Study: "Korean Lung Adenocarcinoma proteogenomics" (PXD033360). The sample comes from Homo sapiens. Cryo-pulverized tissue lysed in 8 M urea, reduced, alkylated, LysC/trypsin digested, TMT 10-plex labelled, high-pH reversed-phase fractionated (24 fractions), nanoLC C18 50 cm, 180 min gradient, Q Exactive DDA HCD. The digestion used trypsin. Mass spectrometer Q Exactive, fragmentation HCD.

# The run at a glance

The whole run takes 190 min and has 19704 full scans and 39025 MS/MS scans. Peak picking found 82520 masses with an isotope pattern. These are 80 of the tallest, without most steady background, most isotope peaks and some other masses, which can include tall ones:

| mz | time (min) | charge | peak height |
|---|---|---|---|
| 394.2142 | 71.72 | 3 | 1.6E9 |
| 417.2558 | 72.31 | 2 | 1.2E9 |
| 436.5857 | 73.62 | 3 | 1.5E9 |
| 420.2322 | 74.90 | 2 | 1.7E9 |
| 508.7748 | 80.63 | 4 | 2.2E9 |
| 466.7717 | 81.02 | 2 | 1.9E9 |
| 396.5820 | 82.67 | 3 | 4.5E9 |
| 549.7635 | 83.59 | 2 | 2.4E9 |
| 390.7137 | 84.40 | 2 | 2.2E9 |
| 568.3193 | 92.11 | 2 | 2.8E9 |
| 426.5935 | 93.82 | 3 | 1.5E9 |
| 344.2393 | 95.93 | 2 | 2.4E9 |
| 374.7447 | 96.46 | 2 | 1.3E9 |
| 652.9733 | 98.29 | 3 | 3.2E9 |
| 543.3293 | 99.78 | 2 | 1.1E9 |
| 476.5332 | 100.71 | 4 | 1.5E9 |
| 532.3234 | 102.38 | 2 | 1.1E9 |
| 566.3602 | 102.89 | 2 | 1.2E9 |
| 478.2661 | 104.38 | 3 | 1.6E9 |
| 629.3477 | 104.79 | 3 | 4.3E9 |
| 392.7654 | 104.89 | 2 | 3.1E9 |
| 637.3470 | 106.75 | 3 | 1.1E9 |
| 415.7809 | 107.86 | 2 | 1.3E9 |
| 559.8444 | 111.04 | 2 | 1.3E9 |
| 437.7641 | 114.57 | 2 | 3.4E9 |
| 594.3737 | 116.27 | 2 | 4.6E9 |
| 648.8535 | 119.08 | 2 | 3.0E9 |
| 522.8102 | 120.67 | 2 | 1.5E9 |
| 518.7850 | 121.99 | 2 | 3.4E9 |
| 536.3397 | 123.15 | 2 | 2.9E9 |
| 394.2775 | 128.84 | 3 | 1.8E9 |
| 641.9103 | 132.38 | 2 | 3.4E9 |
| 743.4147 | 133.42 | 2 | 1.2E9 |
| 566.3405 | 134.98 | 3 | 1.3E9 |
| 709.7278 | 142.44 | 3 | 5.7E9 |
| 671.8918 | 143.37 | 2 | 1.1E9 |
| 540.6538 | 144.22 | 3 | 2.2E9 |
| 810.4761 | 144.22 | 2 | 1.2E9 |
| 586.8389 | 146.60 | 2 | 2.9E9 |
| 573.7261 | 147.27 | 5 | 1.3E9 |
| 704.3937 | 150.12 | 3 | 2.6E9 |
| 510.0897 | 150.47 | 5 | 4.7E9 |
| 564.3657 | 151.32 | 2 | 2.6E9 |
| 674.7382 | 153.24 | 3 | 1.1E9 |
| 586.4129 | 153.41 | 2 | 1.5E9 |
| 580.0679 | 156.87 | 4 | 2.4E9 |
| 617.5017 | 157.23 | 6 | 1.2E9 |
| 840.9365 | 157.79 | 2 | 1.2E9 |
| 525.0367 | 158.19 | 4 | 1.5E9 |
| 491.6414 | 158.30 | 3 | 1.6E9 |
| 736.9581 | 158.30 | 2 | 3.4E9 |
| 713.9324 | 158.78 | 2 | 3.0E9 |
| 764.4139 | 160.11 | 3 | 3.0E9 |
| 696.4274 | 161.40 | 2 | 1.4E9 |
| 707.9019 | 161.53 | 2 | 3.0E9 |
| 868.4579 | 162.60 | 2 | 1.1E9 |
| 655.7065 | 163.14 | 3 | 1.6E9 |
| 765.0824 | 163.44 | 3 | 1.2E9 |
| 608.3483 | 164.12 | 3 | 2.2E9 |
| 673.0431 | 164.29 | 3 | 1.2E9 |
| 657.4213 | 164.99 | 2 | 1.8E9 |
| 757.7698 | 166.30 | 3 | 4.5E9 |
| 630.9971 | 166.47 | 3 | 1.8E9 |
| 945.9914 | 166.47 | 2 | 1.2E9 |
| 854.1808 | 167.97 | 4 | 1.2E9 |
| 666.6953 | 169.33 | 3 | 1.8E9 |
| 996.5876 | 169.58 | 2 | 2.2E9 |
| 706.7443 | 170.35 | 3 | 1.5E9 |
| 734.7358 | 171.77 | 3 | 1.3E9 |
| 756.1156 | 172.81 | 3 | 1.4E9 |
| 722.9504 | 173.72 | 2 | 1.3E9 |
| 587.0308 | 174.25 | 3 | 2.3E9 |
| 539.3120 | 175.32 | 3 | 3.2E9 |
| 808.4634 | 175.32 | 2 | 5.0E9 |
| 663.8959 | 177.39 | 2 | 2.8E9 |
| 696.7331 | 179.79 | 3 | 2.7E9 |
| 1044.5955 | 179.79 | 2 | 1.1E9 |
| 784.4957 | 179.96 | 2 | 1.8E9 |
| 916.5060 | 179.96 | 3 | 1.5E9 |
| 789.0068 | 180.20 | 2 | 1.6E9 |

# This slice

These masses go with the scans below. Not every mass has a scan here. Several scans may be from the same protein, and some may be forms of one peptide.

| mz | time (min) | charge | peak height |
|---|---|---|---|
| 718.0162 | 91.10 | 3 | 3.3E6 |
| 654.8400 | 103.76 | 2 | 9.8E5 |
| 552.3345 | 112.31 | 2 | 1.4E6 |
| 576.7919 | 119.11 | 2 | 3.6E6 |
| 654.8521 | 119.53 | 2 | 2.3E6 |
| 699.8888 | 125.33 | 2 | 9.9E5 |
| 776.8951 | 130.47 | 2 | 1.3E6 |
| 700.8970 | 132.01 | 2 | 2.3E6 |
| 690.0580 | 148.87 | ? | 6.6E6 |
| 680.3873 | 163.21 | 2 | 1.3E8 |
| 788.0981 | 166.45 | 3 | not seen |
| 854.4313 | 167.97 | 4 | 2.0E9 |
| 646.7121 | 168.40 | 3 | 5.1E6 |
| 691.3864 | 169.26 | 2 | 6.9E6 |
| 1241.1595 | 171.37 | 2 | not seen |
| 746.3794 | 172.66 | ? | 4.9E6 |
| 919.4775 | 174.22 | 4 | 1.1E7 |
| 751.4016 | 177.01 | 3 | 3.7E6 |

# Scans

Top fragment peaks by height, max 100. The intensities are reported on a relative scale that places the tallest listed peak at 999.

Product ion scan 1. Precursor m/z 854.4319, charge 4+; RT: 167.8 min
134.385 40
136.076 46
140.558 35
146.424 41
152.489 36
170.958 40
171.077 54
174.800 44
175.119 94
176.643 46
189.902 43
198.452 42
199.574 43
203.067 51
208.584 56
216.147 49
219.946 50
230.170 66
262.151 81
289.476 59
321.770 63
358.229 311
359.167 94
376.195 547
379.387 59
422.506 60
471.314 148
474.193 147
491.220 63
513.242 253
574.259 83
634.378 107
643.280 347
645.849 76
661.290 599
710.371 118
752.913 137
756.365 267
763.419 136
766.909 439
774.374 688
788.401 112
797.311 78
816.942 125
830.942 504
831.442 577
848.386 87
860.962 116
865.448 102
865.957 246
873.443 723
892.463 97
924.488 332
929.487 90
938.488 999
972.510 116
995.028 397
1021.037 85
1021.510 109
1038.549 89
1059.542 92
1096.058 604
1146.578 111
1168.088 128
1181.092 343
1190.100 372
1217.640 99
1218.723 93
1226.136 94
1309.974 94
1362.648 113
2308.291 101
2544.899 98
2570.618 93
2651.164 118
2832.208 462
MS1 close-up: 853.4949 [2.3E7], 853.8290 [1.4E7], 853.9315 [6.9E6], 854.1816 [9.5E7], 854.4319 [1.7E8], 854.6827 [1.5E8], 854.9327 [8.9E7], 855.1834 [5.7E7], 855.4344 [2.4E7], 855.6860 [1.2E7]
Peaks accounted for:
- y1 +R, 175.119
- y2 +S, 262.151
- y3 +N, 376.195
- y4 +D, 491.220
- b1 +(+229.16)-Q, 358.229
- b2 +L, 471.314
- b3 +Y, 634.378
- b4 +E, 763.419
- b5 +E, 892.463
- b6 +E, 1021.510
- b8(2+) +IR, 645.849
- b9(2+) +E, 710.371
- b10(2+) +L, 766.909
- b11(2+) +Q, 830.942
- b13(2+) +SQ, 938.488
- b14(2+) +I, 995.028
- b15(2+) +S, 1038.549
- b16(2+) +D, 1096.058
- b17(2+) +T, 1146.578
- b18(2+) +S, 1190.100
- y3-17, 359.167
- y4-17, 474.193
- y5-64, 574.259
- y6-64, 661.290
- y7-64, 774.374
- y8-64, 873.443
- y9-64, 972.510
- y10-64, 1059.542
- y13-64, 1362.648
- b12-18(2+), 865.448
- b13-18(2+), 929.487
- b18-18(2+), 1181.092
- internal SD, 203.067
- imm(Y), 136.076
- tag ion, 230.170
- b11(2+) isotope, 831.442
Ranked matches:
1. (+229.16)-QLYEEEIRELQSQISDTSVVLSM(+15.99)DNSR, probability 0.99

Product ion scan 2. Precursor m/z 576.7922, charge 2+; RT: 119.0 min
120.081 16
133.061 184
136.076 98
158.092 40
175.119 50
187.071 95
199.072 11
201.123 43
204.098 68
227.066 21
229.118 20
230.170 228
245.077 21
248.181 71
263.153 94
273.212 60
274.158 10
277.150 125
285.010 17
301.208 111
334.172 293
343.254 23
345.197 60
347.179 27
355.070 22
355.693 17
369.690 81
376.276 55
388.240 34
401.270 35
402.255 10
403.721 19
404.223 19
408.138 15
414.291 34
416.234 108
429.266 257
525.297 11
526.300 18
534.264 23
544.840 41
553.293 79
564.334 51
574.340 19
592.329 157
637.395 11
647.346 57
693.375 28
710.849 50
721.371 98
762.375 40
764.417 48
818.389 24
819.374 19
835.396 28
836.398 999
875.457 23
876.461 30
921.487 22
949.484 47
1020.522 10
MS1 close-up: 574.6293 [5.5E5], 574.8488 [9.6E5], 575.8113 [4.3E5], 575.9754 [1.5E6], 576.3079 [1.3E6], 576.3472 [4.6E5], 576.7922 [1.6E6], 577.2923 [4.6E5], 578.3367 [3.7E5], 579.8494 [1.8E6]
Peaks accounted for:
- y1 +N, 133.061
- y2 +A, 204.098
- b1 +(+229.16)-A, 301.208
- b2 +Q, 429.266
- b3 +Y, 592.329
- b4 +E, 721.371
- b5 +D, 836.398
- b6 +I, 949.484
- b7 +A, 1020.522
- y2-17, 187.071
- b5-18, 818.389
- b5-17, 819.374
- a1, 273.212
- a2, 401.270
- a3, 564.334
- a4, 693.375
- a6, 921.487
- internal DI-28, 201.123
- internal ED-18, 227.066
- internal DI, 229.118
- internal ED, 245.077
- internal YED, 408.138
- imm(Y), 136.076
- tag ion, 230.170
Ranked matches:
1. (+229.16)-AQYEDIAN, probability 0.99

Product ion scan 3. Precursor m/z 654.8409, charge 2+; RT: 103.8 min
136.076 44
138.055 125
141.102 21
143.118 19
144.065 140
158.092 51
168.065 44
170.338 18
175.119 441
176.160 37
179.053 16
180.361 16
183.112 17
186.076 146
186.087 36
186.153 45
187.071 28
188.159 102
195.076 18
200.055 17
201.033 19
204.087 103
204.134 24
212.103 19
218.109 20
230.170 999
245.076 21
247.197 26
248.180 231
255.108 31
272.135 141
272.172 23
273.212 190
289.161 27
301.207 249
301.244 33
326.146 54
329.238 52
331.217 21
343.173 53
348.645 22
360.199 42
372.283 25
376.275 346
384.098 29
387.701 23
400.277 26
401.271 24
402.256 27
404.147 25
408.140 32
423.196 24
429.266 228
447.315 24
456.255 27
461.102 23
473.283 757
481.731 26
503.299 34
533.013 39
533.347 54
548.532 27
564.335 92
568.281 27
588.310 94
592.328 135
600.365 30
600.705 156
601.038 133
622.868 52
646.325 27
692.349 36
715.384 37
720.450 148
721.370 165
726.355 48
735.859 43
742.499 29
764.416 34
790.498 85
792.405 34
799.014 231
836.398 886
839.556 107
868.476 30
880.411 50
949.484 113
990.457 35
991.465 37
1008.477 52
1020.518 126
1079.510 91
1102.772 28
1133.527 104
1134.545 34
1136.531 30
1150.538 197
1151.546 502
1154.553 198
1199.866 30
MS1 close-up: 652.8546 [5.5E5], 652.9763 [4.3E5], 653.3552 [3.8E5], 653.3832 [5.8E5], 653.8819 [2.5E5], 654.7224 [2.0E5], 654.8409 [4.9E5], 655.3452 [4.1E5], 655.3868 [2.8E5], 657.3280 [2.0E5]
Against scan 2, this peptide measures about 156.10 Da heavier. Recurring here: that scan's b1, b2, b3, b4, b5, b6 and b7. Moved by the same mass: scan 2's y1 to 289.161 (y2 here), y2 to 360.199 (y3 here).
Peaks accounted for:
- y1 +R, 175.119
- y2 +N, 289.161
- y3 +A, 360.199
- y4 +I, 473.283
- y5 +D, 588.310
- y7 +YE, 880.411
- y8 +Q, 1008.477
- b1 +(+229.16)-A, 301.207
- b2 +Q, 429.266
- b3 +Y, 592.328
- b4 +E, 721.370
- b5 +D, 836.398
- b6 +I, 949.484
- b7 +A, 1020.518
- y1-17, 158.092
- y2-17, 272.135
- y3-17, 343.173
- y4-17, 456.255
- y8-18, 990.457
- a1, 273.212
- a2, 401.271
- a3, 564.335
- p-17(2+), 646.325
- internal AN, 186.087
- internal ED, 245.076
- internal YED, 408.140
- imm(Y), 136.076
- tag ion, 230.170
- y8-18 isotope, 991.465
Ranked matches:
1. (+229.16)-AQYEDIANR, probability 0.99

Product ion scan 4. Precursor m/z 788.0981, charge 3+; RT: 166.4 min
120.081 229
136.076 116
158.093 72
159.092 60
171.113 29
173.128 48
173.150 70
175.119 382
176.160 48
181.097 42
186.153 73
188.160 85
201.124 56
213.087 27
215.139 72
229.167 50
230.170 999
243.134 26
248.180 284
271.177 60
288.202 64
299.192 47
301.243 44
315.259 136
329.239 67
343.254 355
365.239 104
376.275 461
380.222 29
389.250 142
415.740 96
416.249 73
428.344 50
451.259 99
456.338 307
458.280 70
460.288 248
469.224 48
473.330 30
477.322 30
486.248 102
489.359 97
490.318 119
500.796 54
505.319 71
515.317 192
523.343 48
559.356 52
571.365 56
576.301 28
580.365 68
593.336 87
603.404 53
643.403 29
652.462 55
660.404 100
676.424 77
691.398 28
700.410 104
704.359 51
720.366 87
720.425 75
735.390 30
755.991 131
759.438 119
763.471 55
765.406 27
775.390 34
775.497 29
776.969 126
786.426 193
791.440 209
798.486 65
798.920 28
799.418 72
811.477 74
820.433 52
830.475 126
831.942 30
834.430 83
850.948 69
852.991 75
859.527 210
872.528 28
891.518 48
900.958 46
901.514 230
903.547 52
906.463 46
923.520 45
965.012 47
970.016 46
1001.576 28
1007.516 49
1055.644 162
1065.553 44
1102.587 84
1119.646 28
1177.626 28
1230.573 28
Peaks accounted for:
- y1 +R, 175.119
- y2 +L, 288.202
- y6, 791.440
- y7 +D, 906.463
- y8 +T, 1007.516
- y10 +GL, 1177.626
- y14(2+), 831.942
- b1 +(+229.16)-V, 329.239
- b2 +E, 458.280
- b3 +L, 571.365
- b4 +E, 700.410
- b8(2+), 593.336
- b12(2+), 786.426
- b13(2+) +E, 850.948
- y1-17, 158.093
- y2-17, 271.177
- y9-18, 1102.587
- a1, 301.243
- imm(F), 120.081
- tag ion, 230.170
Ranked matches:
1. (+229.16)-VELESRLEGLTDEINFLR, probability 0.99

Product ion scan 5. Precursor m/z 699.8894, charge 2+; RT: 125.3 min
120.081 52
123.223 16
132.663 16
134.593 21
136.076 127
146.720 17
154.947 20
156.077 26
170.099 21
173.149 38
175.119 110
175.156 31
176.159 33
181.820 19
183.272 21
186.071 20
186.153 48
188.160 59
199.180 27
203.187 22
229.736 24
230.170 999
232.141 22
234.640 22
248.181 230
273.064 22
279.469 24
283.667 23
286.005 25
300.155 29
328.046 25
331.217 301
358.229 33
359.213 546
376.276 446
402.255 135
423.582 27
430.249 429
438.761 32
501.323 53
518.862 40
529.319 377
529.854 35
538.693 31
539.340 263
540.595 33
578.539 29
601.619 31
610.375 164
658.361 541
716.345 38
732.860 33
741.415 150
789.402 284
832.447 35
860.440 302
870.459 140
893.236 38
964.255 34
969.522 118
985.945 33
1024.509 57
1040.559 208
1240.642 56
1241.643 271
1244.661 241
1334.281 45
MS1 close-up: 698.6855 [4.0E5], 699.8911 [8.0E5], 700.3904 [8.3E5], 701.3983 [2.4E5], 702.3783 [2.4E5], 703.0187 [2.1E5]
Peaks accounted for:
- y1 +K(+229.16), 376.276
- y2 +Y, 539.340
- y3 +A, 610.375
- y4 +M, 741.415
- y5 +E, 870.459
- y6 +V, 969.522
- y7 +A, 1040.559
- b1 +(+229.16)-E, 359.213
- b2 +A, 430.249
- b3 +V, 529.319
- b4 +E, 658.361
- b5 +M, 789.402
- b6 +A, 860.440
- a1, 331.217
- a2, 402.255
- a3, 501.323
- a6, 832.447
- internal AVE, 300.155
- imm(Y), 136.076
- tag ion, 230.170
Ranked matches:
1. (+229.16)-EAVEMAYK(+229.16), probability 0.99

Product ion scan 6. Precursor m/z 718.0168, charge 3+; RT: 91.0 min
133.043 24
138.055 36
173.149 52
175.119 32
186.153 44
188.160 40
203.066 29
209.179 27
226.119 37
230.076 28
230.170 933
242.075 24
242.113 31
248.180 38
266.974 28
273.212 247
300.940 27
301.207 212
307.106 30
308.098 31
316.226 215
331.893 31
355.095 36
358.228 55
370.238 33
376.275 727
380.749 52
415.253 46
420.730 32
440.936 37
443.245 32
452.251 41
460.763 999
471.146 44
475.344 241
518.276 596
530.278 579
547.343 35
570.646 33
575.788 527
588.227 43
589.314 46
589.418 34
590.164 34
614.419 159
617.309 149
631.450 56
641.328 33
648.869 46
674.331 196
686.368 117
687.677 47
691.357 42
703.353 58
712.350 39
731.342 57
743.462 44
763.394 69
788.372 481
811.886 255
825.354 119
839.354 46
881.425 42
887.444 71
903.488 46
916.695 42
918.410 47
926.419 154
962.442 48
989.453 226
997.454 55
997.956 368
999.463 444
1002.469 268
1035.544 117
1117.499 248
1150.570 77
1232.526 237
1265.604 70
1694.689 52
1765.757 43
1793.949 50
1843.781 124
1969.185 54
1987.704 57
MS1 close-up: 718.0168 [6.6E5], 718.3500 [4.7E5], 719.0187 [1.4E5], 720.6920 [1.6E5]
Peaks accounted for:
- y1 +K(+229.16), 376.275
- y2 +V, 475.344
- y3 +R, 631.450
- y3(2+), 316.226
- y4(2+) +E, 380.749
- y5(2+) +C(+57.02), 460.763
- y6 +D, 1035.544
- y6(2+), 518.276
- y7 +D, 1150.570
- y7(2+), 575.788
- y8 +D, 1265.604
- y12(2+), 811.886
- y15(2+) +GGD, 926.419
- b1 +(+229.16)-A, 301.207
- b2 +G, 358.228
- b3 +G, 415.253
- b4 +D, 530.278
- b5 +S, 617.309
- b6 +G, 674.331
- b7 +N, 788.372
- b8 +V, 887.444
- b9 +D, 1002.469
- b10 +D, 1117.499
- b11 +D, 1232.526
- b14(2+) +C(+57.02)ER, 839.354
- y3-17, 614.419
- y4-17, 743.462
- y5-17, 903.488
- y5-17(2+), 452.251
- y10-17(2+), 731.342
- a1, 273.212
- a5, 589.314
- internal DS, 203.066
- internal GGD, 230.076
- imm(C(cam)), 133.043
- tag ion, 230.170
Ranked matches:
1. (+229.16)-AGGDSGNVDDDC(+57.02)ERVK(+229.16), probability 0.99

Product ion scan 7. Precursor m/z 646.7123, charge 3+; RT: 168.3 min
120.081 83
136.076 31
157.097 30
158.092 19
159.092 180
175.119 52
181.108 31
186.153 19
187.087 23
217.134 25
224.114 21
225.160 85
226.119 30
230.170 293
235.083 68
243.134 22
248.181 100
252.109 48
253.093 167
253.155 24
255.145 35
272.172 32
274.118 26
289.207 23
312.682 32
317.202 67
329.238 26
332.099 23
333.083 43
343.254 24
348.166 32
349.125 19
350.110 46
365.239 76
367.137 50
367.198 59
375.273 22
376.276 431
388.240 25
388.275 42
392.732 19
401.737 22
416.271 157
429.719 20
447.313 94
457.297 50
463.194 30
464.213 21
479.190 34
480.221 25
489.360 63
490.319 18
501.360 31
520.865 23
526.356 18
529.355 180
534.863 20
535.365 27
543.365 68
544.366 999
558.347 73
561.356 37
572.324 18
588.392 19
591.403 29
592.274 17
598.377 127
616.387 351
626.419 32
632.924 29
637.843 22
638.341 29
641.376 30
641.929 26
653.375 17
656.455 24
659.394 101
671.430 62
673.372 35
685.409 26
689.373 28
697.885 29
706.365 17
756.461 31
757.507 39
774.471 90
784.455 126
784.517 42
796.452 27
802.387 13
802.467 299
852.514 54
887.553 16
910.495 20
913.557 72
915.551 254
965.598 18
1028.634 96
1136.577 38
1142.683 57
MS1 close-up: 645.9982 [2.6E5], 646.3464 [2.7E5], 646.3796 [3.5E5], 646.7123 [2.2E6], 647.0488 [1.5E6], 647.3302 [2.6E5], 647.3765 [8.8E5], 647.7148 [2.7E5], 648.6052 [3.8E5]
Peaks accounted for:
- y1 +K(+229.16), 376.276
- y2 +A, 447.313
- y3 +P, 544.366
- y4 +D, 659.394
- y5 +H, 796.452
- y6 +N, 910.495
- b1 +(+229.16)-S, 317.202
- b2 +V, 416.271
- b3 +I, 529.355
- b4 +S, 616.387
- b5 +W, 802.467
- b6 +L, 915.551
- b7 +L, 1028.634
- b8 +N, 1142.683
- b10(2+) +HD, 697.885
- y3-18, 526.356
- b4-18, 598.377
- b5-18, 784.455
- b10-17(2+), 689.373
- a1, 289.207
- a2, 388.275
- a3, 501.360
- a4, 588.392
- a5, 774.471
- a6, 887.553
- internal NH-28, 224.114
- internal NH, 252.109
- internal HD, 253.093
- internal SW, 274.118
- internal NHD, 367.137
- internal LNHD, 480.221
- imm(W), 159.092
- tag ion, 230.170
Ranked matches:
1. (+229.16)-SVISWLLNHDPAK(+229.16), probability 0.99

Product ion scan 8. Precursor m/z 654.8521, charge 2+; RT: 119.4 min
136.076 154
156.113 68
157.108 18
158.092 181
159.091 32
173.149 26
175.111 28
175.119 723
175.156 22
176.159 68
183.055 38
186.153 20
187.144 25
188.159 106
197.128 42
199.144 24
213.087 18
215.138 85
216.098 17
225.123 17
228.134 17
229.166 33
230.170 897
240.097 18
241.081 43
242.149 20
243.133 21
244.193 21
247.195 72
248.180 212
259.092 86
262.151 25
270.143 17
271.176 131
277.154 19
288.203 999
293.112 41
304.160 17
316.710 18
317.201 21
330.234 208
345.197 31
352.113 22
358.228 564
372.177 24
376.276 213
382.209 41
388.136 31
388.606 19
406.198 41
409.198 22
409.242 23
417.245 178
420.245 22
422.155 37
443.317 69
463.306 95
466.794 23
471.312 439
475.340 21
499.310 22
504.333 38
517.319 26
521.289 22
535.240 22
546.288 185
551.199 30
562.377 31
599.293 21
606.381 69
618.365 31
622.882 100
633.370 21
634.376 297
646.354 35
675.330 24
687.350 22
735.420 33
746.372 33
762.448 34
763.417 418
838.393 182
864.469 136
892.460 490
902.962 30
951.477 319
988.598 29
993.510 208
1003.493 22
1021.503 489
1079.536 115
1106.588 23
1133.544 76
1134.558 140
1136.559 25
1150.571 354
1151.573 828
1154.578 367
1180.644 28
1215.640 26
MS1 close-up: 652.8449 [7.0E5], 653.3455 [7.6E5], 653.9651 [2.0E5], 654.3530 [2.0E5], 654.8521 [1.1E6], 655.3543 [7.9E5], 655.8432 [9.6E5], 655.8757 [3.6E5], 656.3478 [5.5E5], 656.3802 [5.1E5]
Relative to scan 1, this peptide measures about 2106.01 Da lighter. Shared peaks include that scan's b1, b2, b3, b4, b5, b6 and y1.
Peaks accounted for:
- y1 +R, 175.119
- y2 +I, 288.203
- y3 +E, 417.245
- y4 +E, 546.288
- y5 +E, 675.330
- y6 +Y, 838.393
- y7 +L, 951.477
- b1 +(+229.16)-Q, 358.228
- b2 +L, 471.312
- b3 +Y, 634.376
- b4 +E, 763.417
- b5 +E, 892.460
- b6 +E, 1021.503
- y1-18, 157.108
- y1-17, 158.092
- y2-17, 271.176
- b6-18, 1003.493
- a1, 330.234
- a2, 443.317
- a3, 606.381
- a4, 735.420
- a5, 864.469
- a6, 993.510
- internal EI-28, 215.138
- internal EI-18, 225.123
- internal EE-18, 241.081
- internal EI, 243.133
- internal EE, 259.092
- internal LY, 277.154
- internal YE, 293.112
- internal EEI, 372.177
- internal EEE, 388.136
- internal LYE, 406.198
- internal YEE, 422.155
- internal LYEE, 535.240
- internal YEEE, 551.199
- imm(Y), 136.076
- tag ion, 230.170
Ranked matches:
1. (+229.16)-QLYEEEIR, probability 0.99

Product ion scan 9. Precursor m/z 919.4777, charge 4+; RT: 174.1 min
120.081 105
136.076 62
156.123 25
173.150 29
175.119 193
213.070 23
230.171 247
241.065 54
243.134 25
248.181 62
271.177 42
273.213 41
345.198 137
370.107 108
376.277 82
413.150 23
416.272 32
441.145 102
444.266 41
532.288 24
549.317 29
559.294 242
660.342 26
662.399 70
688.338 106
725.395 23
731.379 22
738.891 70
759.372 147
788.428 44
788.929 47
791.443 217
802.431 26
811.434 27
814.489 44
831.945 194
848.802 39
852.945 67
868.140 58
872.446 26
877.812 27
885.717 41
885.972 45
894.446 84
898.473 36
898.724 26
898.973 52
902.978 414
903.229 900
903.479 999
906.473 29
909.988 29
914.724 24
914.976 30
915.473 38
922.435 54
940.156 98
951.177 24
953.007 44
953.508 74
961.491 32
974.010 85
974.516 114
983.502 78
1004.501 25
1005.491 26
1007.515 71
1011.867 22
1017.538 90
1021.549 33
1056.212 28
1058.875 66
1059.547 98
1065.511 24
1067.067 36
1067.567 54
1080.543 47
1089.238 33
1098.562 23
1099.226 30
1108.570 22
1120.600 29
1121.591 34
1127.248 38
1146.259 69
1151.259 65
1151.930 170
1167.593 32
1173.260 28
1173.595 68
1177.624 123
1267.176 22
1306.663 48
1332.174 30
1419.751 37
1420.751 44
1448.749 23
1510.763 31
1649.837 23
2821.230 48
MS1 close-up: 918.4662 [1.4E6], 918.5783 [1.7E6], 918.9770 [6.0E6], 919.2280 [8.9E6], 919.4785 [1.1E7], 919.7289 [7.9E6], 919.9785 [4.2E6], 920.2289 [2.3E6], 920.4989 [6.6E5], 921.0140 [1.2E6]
Peaks accounted for:
- y1 +R, 175.119
- y4 +NFL, 549.317
- y5 +I, 662.399
- y6 +E, 791.443
- y7 +D, 906.473
- y8 +T, 1007.515
- y9 +L, 1120.600
- y10 +G, 1177.624
- y11 +E, 1306.663
- y12 +L, 1419.751
- y13(2+) +R, 788.428
- y14(2+) +S, 831.945
- y16(2+) +LE, 953.007
- y17(2+) +E, 1017.538
- y18(2+) +V, 1067.067
- b1 +(+229.16)-D, 345.198
- b2 +V, 444.266
- b3 +D, 559.294
- b4 +E, 688.338
- b5 +A, 759.372
- b6 +Y, 922.435
- b21(3+), 961.491
- b22(3+) +E, 1004.501
- y2-17, 271.177
- y4-17, 532.288
- y22-18(2+), 1448.749
- a2, 416.272
- a4, 660.342
- a5, 731.379
- a6, 894.446
- p-64(4+), 902.978
- p-17(4+), 914.724
- imm(F), 120.081
- imm(Y), 136.076
- tag ion, 230.171
- y13(2+) isotope, 788.929
- p-64(4+) isotope, 903.229
- p-64(4+) 2nd isotope, 903.479
- p-17(4+) isotope, 914.976
- y16(2+) isotope, 953.508
- y18(2+) isotope, 1067.567
- y12 isotope, 1420.751
Ranked matches:
1. (+229.16)-DVDEAYM(+15.99)NK(+229.16)VELESRLEGLTDEINFLR at M+2, probability 0.98

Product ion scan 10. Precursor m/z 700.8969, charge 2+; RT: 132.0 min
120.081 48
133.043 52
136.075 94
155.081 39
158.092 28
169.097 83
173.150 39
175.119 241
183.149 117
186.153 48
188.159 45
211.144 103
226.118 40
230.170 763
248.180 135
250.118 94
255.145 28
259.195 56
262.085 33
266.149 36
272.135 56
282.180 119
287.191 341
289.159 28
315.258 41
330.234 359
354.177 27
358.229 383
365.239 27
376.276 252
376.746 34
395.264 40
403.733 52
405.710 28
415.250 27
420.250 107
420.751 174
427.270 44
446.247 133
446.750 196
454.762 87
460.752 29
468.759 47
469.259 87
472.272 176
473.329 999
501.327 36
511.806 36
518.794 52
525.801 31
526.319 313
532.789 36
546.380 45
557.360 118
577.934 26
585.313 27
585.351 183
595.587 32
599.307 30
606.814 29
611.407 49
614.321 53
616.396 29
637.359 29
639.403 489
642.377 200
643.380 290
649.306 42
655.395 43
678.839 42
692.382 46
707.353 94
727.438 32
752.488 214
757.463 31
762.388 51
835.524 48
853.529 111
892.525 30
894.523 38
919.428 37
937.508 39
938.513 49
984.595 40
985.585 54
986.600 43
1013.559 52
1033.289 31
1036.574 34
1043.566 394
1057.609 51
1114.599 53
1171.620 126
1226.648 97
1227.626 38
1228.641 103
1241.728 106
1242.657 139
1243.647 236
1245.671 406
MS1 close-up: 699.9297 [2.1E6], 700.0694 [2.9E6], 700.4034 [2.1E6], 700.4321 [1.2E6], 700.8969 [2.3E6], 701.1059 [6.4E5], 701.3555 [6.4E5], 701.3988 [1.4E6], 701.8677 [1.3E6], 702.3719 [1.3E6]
Peaks accounted for:
- y1 +R, 175.119
- y2 +N, 289.159
- y5 +TC(+57.02)V, 649.306
- y6 +L, 762.388
- y9 +PAL, 1043.566
- y10 +A, 1114.599
- b1 +(+229.16)-G, 287.191
- b2 +A, 358.229
- b4 +PA, 526.319
- b5 +L, 639.403
- b6 +L, 752.488
- b7 +T, 853.529
- b8 +C(+57.02), 1013.559
- y1-17, 158.092
- y2-17, 272.135
- b7-18, 835.524
- a1, 259.195
- a2, 330.234
- a5, 611.407
- p-17(2+), 692.382
- internal PAL, 282.180
- internal PALL, 395.264
- imm(C(cam)), 133.043
- tag ion, 230.170
Ranked matches:
1. (+229.16)-GAPALLTC(+57.02)VNR, probability 0.99

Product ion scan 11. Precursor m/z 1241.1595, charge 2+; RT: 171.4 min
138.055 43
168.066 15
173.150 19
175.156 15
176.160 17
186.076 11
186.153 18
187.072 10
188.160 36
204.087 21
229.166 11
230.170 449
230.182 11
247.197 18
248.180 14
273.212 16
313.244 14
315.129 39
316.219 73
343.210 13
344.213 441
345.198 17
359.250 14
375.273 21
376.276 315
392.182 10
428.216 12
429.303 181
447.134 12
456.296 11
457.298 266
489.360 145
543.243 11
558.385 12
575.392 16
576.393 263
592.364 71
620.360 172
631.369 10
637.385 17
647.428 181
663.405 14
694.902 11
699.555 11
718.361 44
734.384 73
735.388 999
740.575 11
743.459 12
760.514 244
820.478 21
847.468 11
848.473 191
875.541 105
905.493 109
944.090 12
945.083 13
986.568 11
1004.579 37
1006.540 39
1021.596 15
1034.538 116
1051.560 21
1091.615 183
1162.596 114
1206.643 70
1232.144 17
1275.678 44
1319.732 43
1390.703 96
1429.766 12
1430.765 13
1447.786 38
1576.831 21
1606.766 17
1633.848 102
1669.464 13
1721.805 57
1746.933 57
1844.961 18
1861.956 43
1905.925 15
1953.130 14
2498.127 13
Peaks accounted for:
- y1 +K(+229.16), 376.276
- y2 +L, 489.360
- y3 +S, 576.393
- y4 +A, 647.428
- y5 +L, 760.514
- y6 +D, 875.541
- y7 +E, 1004.579
- y8 +S, 1091.615
- y9 +D, 1206.643
- y10 +L, 1319.732
- y11 +Q, 1447.786
- y12 +E, 1576.831
- y13 +G, 1633.848
- y14 +I, 1746.933
- y15 +D, 1861.956
- b1 +(+229.16)-N, 344.213
- b2 +L, 457.298
- b3 +Y, 620.360
- b4 +D, 735.388
- b5 +I, 848.473
- b6 +G, 905.493
- b7 +E, 1034.538
- b8 +Q, 1162.596
- b9 +L, 1275.678
- b10 +D, 1390.703
- b13 +SED, 1721.805
- b15 +LA, 1905.925
- y1-17, 359.250
- y3-18, 558.385
- y7-18, 986.568
- y11-18, 1429.766
- y11-17, 1430.765
- b4-17, 718.361
- a1, 316.219
- a2, 429.303
- a3, 592.364
- a5, 820.478
- a7, 1006.540
- internal GE, 187.072
- internal GEQ, 315.129
- internal LYD, 392.182
- internal IGEQ, 428.216
- internal DSED, 447.134
- tag ion, 230.170
Ranked matches:
1. (+229.16)-NLYDIGEQLDSEDLASLK(+229.16), probability 0.99

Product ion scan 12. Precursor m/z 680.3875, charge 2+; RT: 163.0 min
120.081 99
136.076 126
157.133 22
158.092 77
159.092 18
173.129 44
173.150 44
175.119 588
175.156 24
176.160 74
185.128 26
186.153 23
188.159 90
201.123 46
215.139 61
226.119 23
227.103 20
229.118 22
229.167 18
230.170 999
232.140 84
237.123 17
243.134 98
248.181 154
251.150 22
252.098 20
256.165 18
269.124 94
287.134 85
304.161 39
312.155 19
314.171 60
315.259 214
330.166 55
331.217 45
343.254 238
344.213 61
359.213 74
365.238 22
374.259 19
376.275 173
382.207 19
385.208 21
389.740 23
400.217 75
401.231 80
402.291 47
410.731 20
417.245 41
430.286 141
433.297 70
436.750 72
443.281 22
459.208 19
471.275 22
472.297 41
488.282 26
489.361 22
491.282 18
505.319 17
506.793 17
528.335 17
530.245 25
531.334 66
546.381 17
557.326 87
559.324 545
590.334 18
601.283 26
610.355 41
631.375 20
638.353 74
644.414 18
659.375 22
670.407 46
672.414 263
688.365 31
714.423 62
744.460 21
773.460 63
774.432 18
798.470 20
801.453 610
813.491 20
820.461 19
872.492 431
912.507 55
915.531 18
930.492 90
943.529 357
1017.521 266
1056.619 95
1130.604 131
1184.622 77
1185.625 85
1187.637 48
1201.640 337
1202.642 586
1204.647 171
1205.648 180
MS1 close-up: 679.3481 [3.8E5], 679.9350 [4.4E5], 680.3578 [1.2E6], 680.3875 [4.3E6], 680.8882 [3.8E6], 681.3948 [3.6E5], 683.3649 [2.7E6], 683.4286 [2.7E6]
Peaks accounted for:
- y1 +R, 175.119
- y2 +Q(+0.98), 304.161
- y3 +L, 417.245
- y4 +A, 488.282
- y6 +EA, 688.365
- y7(2+) +L, 401.231
- y8 +E, 930.492
- y9 +S, 1017.521
- b1 +(+229.16)-L, 343.254
- b2 +S, 430.286
- b3 +E, 559.324
- b4 +L, 672.414
- b5 +E, 801.453
- b6 +A, 872.492
- b7 +A, 943.529
- b8 +L, 1056.619
- y1-17, 158.092
- y2-17, 287.134
- y3-17, 400.217
- a1, 315.259
- a2, 402.291
- a3, 531.334
- a4, 644.414
- a5, 773.460
- a7, 915.531
- internal AL-28, 157.133
- internal AL, 185.128
- internal EL-28, 215.139
- internal EL, 243.134
- internal AAL, 256.165
- internal SEL-18, 312.155
- internal LEA, 314.171
- internal SEL, 330.166
- internal LEAA, 385.208
- internal SELE, 459.208
- tag ion, 230.170
Ranked matches:
1. (+229.16)-LSELEAALQ(+0.98)R, probability 0.99

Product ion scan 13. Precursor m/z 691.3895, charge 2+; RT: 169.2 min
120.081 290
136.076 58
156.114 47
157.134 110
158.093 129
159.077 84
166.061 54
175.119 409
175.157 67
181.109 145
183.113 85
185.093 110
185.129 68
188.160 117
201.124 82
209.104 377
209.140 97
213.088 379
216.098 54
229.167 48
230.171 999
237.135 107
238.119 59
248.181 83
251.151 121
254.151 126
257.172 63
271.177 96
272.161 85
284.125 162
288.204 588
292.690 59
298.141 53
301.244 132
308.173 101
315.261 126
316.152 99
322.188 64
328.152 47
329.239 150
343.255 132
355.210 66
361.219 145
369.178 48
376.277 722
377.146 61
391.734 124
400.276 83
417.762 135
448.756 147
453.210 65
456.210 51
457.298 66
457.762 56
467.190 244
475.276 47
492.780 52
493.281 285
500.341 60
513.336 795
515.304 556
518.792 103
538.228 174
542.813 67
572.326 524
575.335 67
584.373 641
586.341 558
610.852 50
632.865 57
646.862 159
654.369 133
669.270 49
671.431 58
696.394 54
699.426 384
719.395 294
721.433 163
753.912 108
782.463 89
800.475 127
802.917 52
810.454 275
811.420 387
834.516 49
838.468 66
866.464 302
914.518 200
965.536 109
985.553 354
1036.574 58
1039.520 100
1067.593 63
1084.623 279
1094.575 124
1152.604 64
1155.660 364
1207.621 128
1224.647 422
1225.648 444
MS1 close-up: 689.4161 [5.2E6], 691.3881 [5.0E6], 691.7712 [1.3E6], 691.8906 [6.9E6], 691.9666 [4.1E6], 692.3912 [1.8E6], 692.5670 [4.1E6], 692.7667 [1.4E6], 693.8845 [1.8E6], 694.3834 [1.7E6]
Peaks accounted for:
- y1 +R, 175.119
- y2 +I, 288.204
- y6, 810.454
- y8 +ND, 1039.520
- b1 +(+229.16)-L, 343.255
- b2 +N, 457.298
- b3 +D, 572.326
- b4 +F, 719.395
- b5 +F, 866.464
- b6 +V, 965.536
- b7 +E, 1094.575
- y1-17, 158.093
- y2-17, 271.177
- a1, 315.261
- a5, 838.468
- internal NDF, 377.146
- imm(F), 120.081
- tag ion, 230.171
Ranked matches:
1. (+229.16)-LNDFFVEIR, probability 0.99

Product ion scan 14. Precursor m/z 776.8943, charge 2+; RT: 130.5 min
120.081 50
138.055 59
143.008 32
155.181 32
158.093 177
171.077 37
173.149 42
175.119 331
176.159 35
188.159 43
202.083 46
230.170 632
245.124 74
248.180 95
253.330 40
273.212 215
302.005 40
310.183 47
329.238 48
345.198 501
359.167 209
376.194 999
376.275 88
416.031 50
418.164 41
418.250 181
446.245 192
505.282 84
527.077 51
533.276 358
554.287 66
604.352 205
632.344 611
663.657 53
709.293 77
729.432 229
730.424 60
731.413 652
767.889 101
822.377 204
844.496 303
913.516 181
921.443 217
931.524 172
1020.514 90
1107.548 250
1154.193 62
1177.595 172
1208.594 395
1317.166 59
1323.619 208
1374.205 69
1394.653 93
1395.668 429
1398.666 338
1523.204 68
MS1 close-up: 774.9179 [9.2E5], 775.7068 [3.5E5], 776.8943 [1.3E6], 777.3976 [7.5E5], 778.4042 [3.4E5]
Peaks accounted for:
- y1 +R, 175.119
- y3 +NS, 376.194
- y6 +SMD, 709.293
- y7 +L, 822.377
- y8 +V, 921.443
- y9 +V, 1020.514
- y10 +S, 1107.548
- y11 +T, 1208.594
- b1 +(+229.16)-D, 345.198
- b2 +T, 446.245
- b3 +S, 533.276
- b4 +V, 632.344
- b5 +V, 731.413
- b6 +L, 844.496
- b7 +S, 931.524
- b9 +MD, 1177.595
- y1-17, 158.093
- y2-17, 245.124
- y3-17, 359.167
- b7-18, 913.516
- a2, 418.250
- a3, 505.282
- a4, 604.352
- p-18(2+), 767.889
- internal NS, 202.083
- tag ion, 230.170
Ranked matches:
1. (+229.16)-DTSVVLSMDNSR, probability 0.99

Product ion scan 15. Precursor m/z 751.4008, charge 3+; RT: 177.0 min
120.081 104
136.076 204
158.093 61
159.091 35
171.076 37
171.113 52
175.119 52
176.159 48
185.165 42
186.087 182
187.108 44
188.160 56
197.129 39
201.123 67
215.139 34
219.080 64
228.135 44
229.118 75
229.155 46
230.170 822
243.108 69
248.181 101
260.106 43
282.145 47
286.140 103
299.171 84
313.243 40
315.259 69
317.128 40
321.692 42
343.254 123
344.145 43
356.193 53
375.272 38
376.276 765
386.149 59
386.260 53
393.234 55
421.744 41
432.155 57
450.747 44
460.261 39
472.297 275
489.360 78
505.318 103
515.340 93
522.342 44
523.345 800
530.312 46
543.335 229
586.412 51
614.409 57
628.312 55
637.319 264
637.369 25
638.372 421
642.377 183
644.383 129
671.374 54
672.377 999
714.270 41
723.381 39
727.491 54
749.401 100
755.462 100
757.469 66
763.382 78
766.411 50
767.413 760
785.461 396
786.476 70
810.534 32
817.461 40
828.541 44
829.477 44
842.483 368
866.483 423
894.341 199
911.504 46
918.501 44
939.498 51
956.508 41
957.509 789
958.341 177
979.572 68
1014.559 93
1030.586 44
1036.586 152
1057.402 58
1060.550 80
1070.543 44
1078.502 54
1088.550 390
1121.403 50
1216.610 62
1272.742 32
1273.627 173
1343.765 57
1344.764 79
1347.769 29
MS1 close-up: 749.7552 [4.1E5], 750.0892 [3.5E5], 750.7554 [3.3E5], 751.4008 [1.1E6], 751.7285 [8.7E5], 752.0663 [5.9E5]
Peaks accounted for:
- y1 +K(+229.16), 376.276
- y2 +F, 523.345
- y3 +D, 638.372
- y4 +E, 767.413
- y5 +V, 866.483
- y6 +L, 979.572
- y7 +G, 1036.586
- y15(3+), 637.319
- b1 +(+229.16)-L, 343.254
- b2 +E, 472.297
- b3 +A, 543.335
- b4 +E, 672.377
- b5 +L, 785.461
- b6 +G, 842.483
- b7 +N(+0.98), 957.509
- b8 +M, 1088.550
- b9 +Q, 1216.610
- b10 +G, 1273.627
- y4-18, 749.401
- b7-18, 939.498
- b8-18, 1070.543
- a1, 315.259
- a3, 515.340
- a4, 644.383
- a5, 757.469
- a8, 1060.550
- internal QG-28, 158.093
- internal LG, 171.113
- internal QG, 186.087
- internal VE-28, 201.123
- internal VE, 229.118
- internal MQ, 260.106
- internal LGN(+0.98), 286.140
- internal QGL, 299.171
- internal MQG, 317.128
- internal VED, 344.145
- internal GN(+0.98)MQ, 432.155
- imm(F), 120.081
- tag ion, 230.170
Ranked matches:
1. (+229.16)-LEAELGN(+0.98)MQGLVEDFK(+229.16), probability 0.99

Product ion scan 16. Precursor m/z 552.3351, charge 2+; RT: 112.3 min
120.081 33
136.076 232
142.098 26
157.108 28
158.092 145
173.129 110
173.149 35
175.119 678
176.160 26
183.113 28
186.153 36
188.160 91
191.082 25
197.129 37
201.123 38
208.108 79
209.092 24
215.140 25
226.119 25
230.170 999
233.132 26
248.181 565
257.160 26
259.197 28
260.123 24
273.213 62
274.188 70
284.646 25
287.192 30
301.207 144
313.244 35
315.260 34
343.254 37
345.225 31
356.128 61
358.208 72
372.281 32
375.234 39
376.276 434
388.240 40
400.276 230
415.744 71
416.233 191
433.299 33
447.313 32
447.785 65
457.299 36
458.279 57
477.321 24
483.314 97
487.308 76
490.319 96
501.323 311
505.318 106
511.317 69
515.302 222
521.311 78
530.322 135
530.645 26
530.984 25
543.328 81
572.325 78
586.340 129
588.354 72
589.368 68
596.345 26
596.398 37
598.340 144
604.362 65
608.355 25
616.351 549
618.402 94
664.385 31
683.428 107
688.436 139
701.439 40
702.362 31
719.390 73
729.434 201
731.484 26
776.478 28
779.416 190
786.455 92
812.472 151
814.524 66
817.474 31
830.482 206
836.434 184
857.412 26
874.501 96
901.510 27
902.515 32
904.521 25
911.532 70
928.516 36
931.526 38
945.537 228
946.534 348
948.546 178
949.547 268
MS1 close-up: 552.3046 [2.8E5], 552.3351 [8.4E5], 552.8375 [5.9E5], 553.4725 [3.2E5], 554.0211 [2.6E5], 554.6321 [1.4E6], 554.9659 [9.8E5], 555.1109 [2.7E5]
Peaks accounted for:
- y1 +R, 175.119
- y3 +LS, 375.234
- y5 +TL, 589.368
- y6 +V, 688.436
- y7 +E, 817.474
- b1 +(+229.16)-G, 287.192
- b2 +E, 416.233
- b3 +V, 515.302
- b4 +T, 616.351
- b5 +L, 729.434
- y1-18, 157.108
- y1-17, 158.092
- y3-17, 358.208
- b4-18, 598.340
- b7-18, 911.532
- a1, 259.197
- a2, 388.240
- a3, 487.308
- a4, 588.354
- a5, 701.439
- p-18(2+), 543.328
- tag ion, 230.170
Ranked matches:
1. (+229.16)-GEVTLLSR, probability 0.95

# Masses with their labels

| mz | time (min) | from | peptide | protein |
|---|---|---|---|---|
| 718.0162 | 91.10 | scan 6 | (+229.16)-AGGDSGNVDDDC(+57.02)ERVK(+229.16) | USP47 |
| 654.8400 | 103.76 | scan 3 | (+229.16)-AQYEDIANR | KRT8 (or a close relative) |
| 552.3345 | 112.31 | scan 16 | (+229.16)-GEVTLLSR | EIF2AK4 |
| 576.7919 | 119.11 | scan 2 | (+229.16)-AQYEDIAN | KRT8 (or a close relative) |
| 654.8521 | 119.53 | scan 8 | (+229.16)-QLYEEEIR | KRT8 (or a close relative) |
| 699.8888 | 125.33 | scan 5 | (+229.16)-EAVEMAYK(+229.16) | USP47 |
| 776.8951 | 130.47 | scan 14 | (+229.16)-DTSVVLSMDNSR | KRT8 (or a close relative) |
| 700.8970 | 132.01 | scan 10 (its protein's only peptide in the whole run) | (+229.16)-GAPALLTC(+57.02)VNR | MXRA8 (rests on one peptide) |
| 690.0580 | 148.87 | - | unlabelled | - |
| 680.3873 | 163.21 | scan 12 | (+229.16)-LSELEAALQ(+0.98)R | KRT8 (or a close relative) |
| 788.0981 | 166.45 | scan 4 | (+229.16)-VELESRLEGLTDEINFLR | KRT8 (or a close relative) |
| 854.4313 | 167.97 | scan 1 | (+229.16)-QLYEEEIRELQSQISDTSVVLSM(+15.99)DNSR | KRT8 (or a close relative) |
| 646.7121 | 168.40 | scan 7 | (+229.16)-SVISWLLNHDPAK(+229.16) | EIF2AK4 |
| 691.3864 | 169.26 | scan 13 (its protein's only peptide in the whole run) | (+229.16)-LNDFFVEIR | UGT2A3 (rests on one peptide) |
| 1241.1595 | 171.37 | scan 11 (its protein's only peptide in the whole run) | (+229.16)-NLYDIGEQLDSEDLASLK(+229.16) | CASP8 (rests on one peptide) |
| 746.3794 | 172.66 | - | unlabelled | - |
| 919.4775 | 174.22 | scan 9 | (+229.16)-DVDEAYM(+15.99)NK(+229.16)VELESRLEGLTDEINFLR at M+2 | KRT8 (or a close relative) |
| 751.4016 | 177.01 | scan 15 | (+229.16)-LEAELGN(+0.98)MQGLVEDFK(+229.16) | KRT8 (or a close relative) |

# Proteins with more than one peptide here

- Scans 1, 2, 3, 4, 8, 9, 12, 14 and 15: 9 peptides of Keratin, type II cytoskeletal 8 (KRT8, P05787). These scans cover residues 161-176, 199-252, 265-273 and 353-362 of its 483 residues. 3 of the peptides could also come from a close relative.
- Scans 5 and 6: 2 peptides of Ubiquitin carboxyl-terminal hydrolase 47 (USP47, Q96K76). These scans cover residues 636-643 and 845-860 of its 1375 residues.
- Scans 7 and 16: 2 peptides of eIF-2-alpha kinase GCN2 (EIF2AK4, Q9P2K8). These scans cover residues 635-642 and 976-988 of its 1649 residues.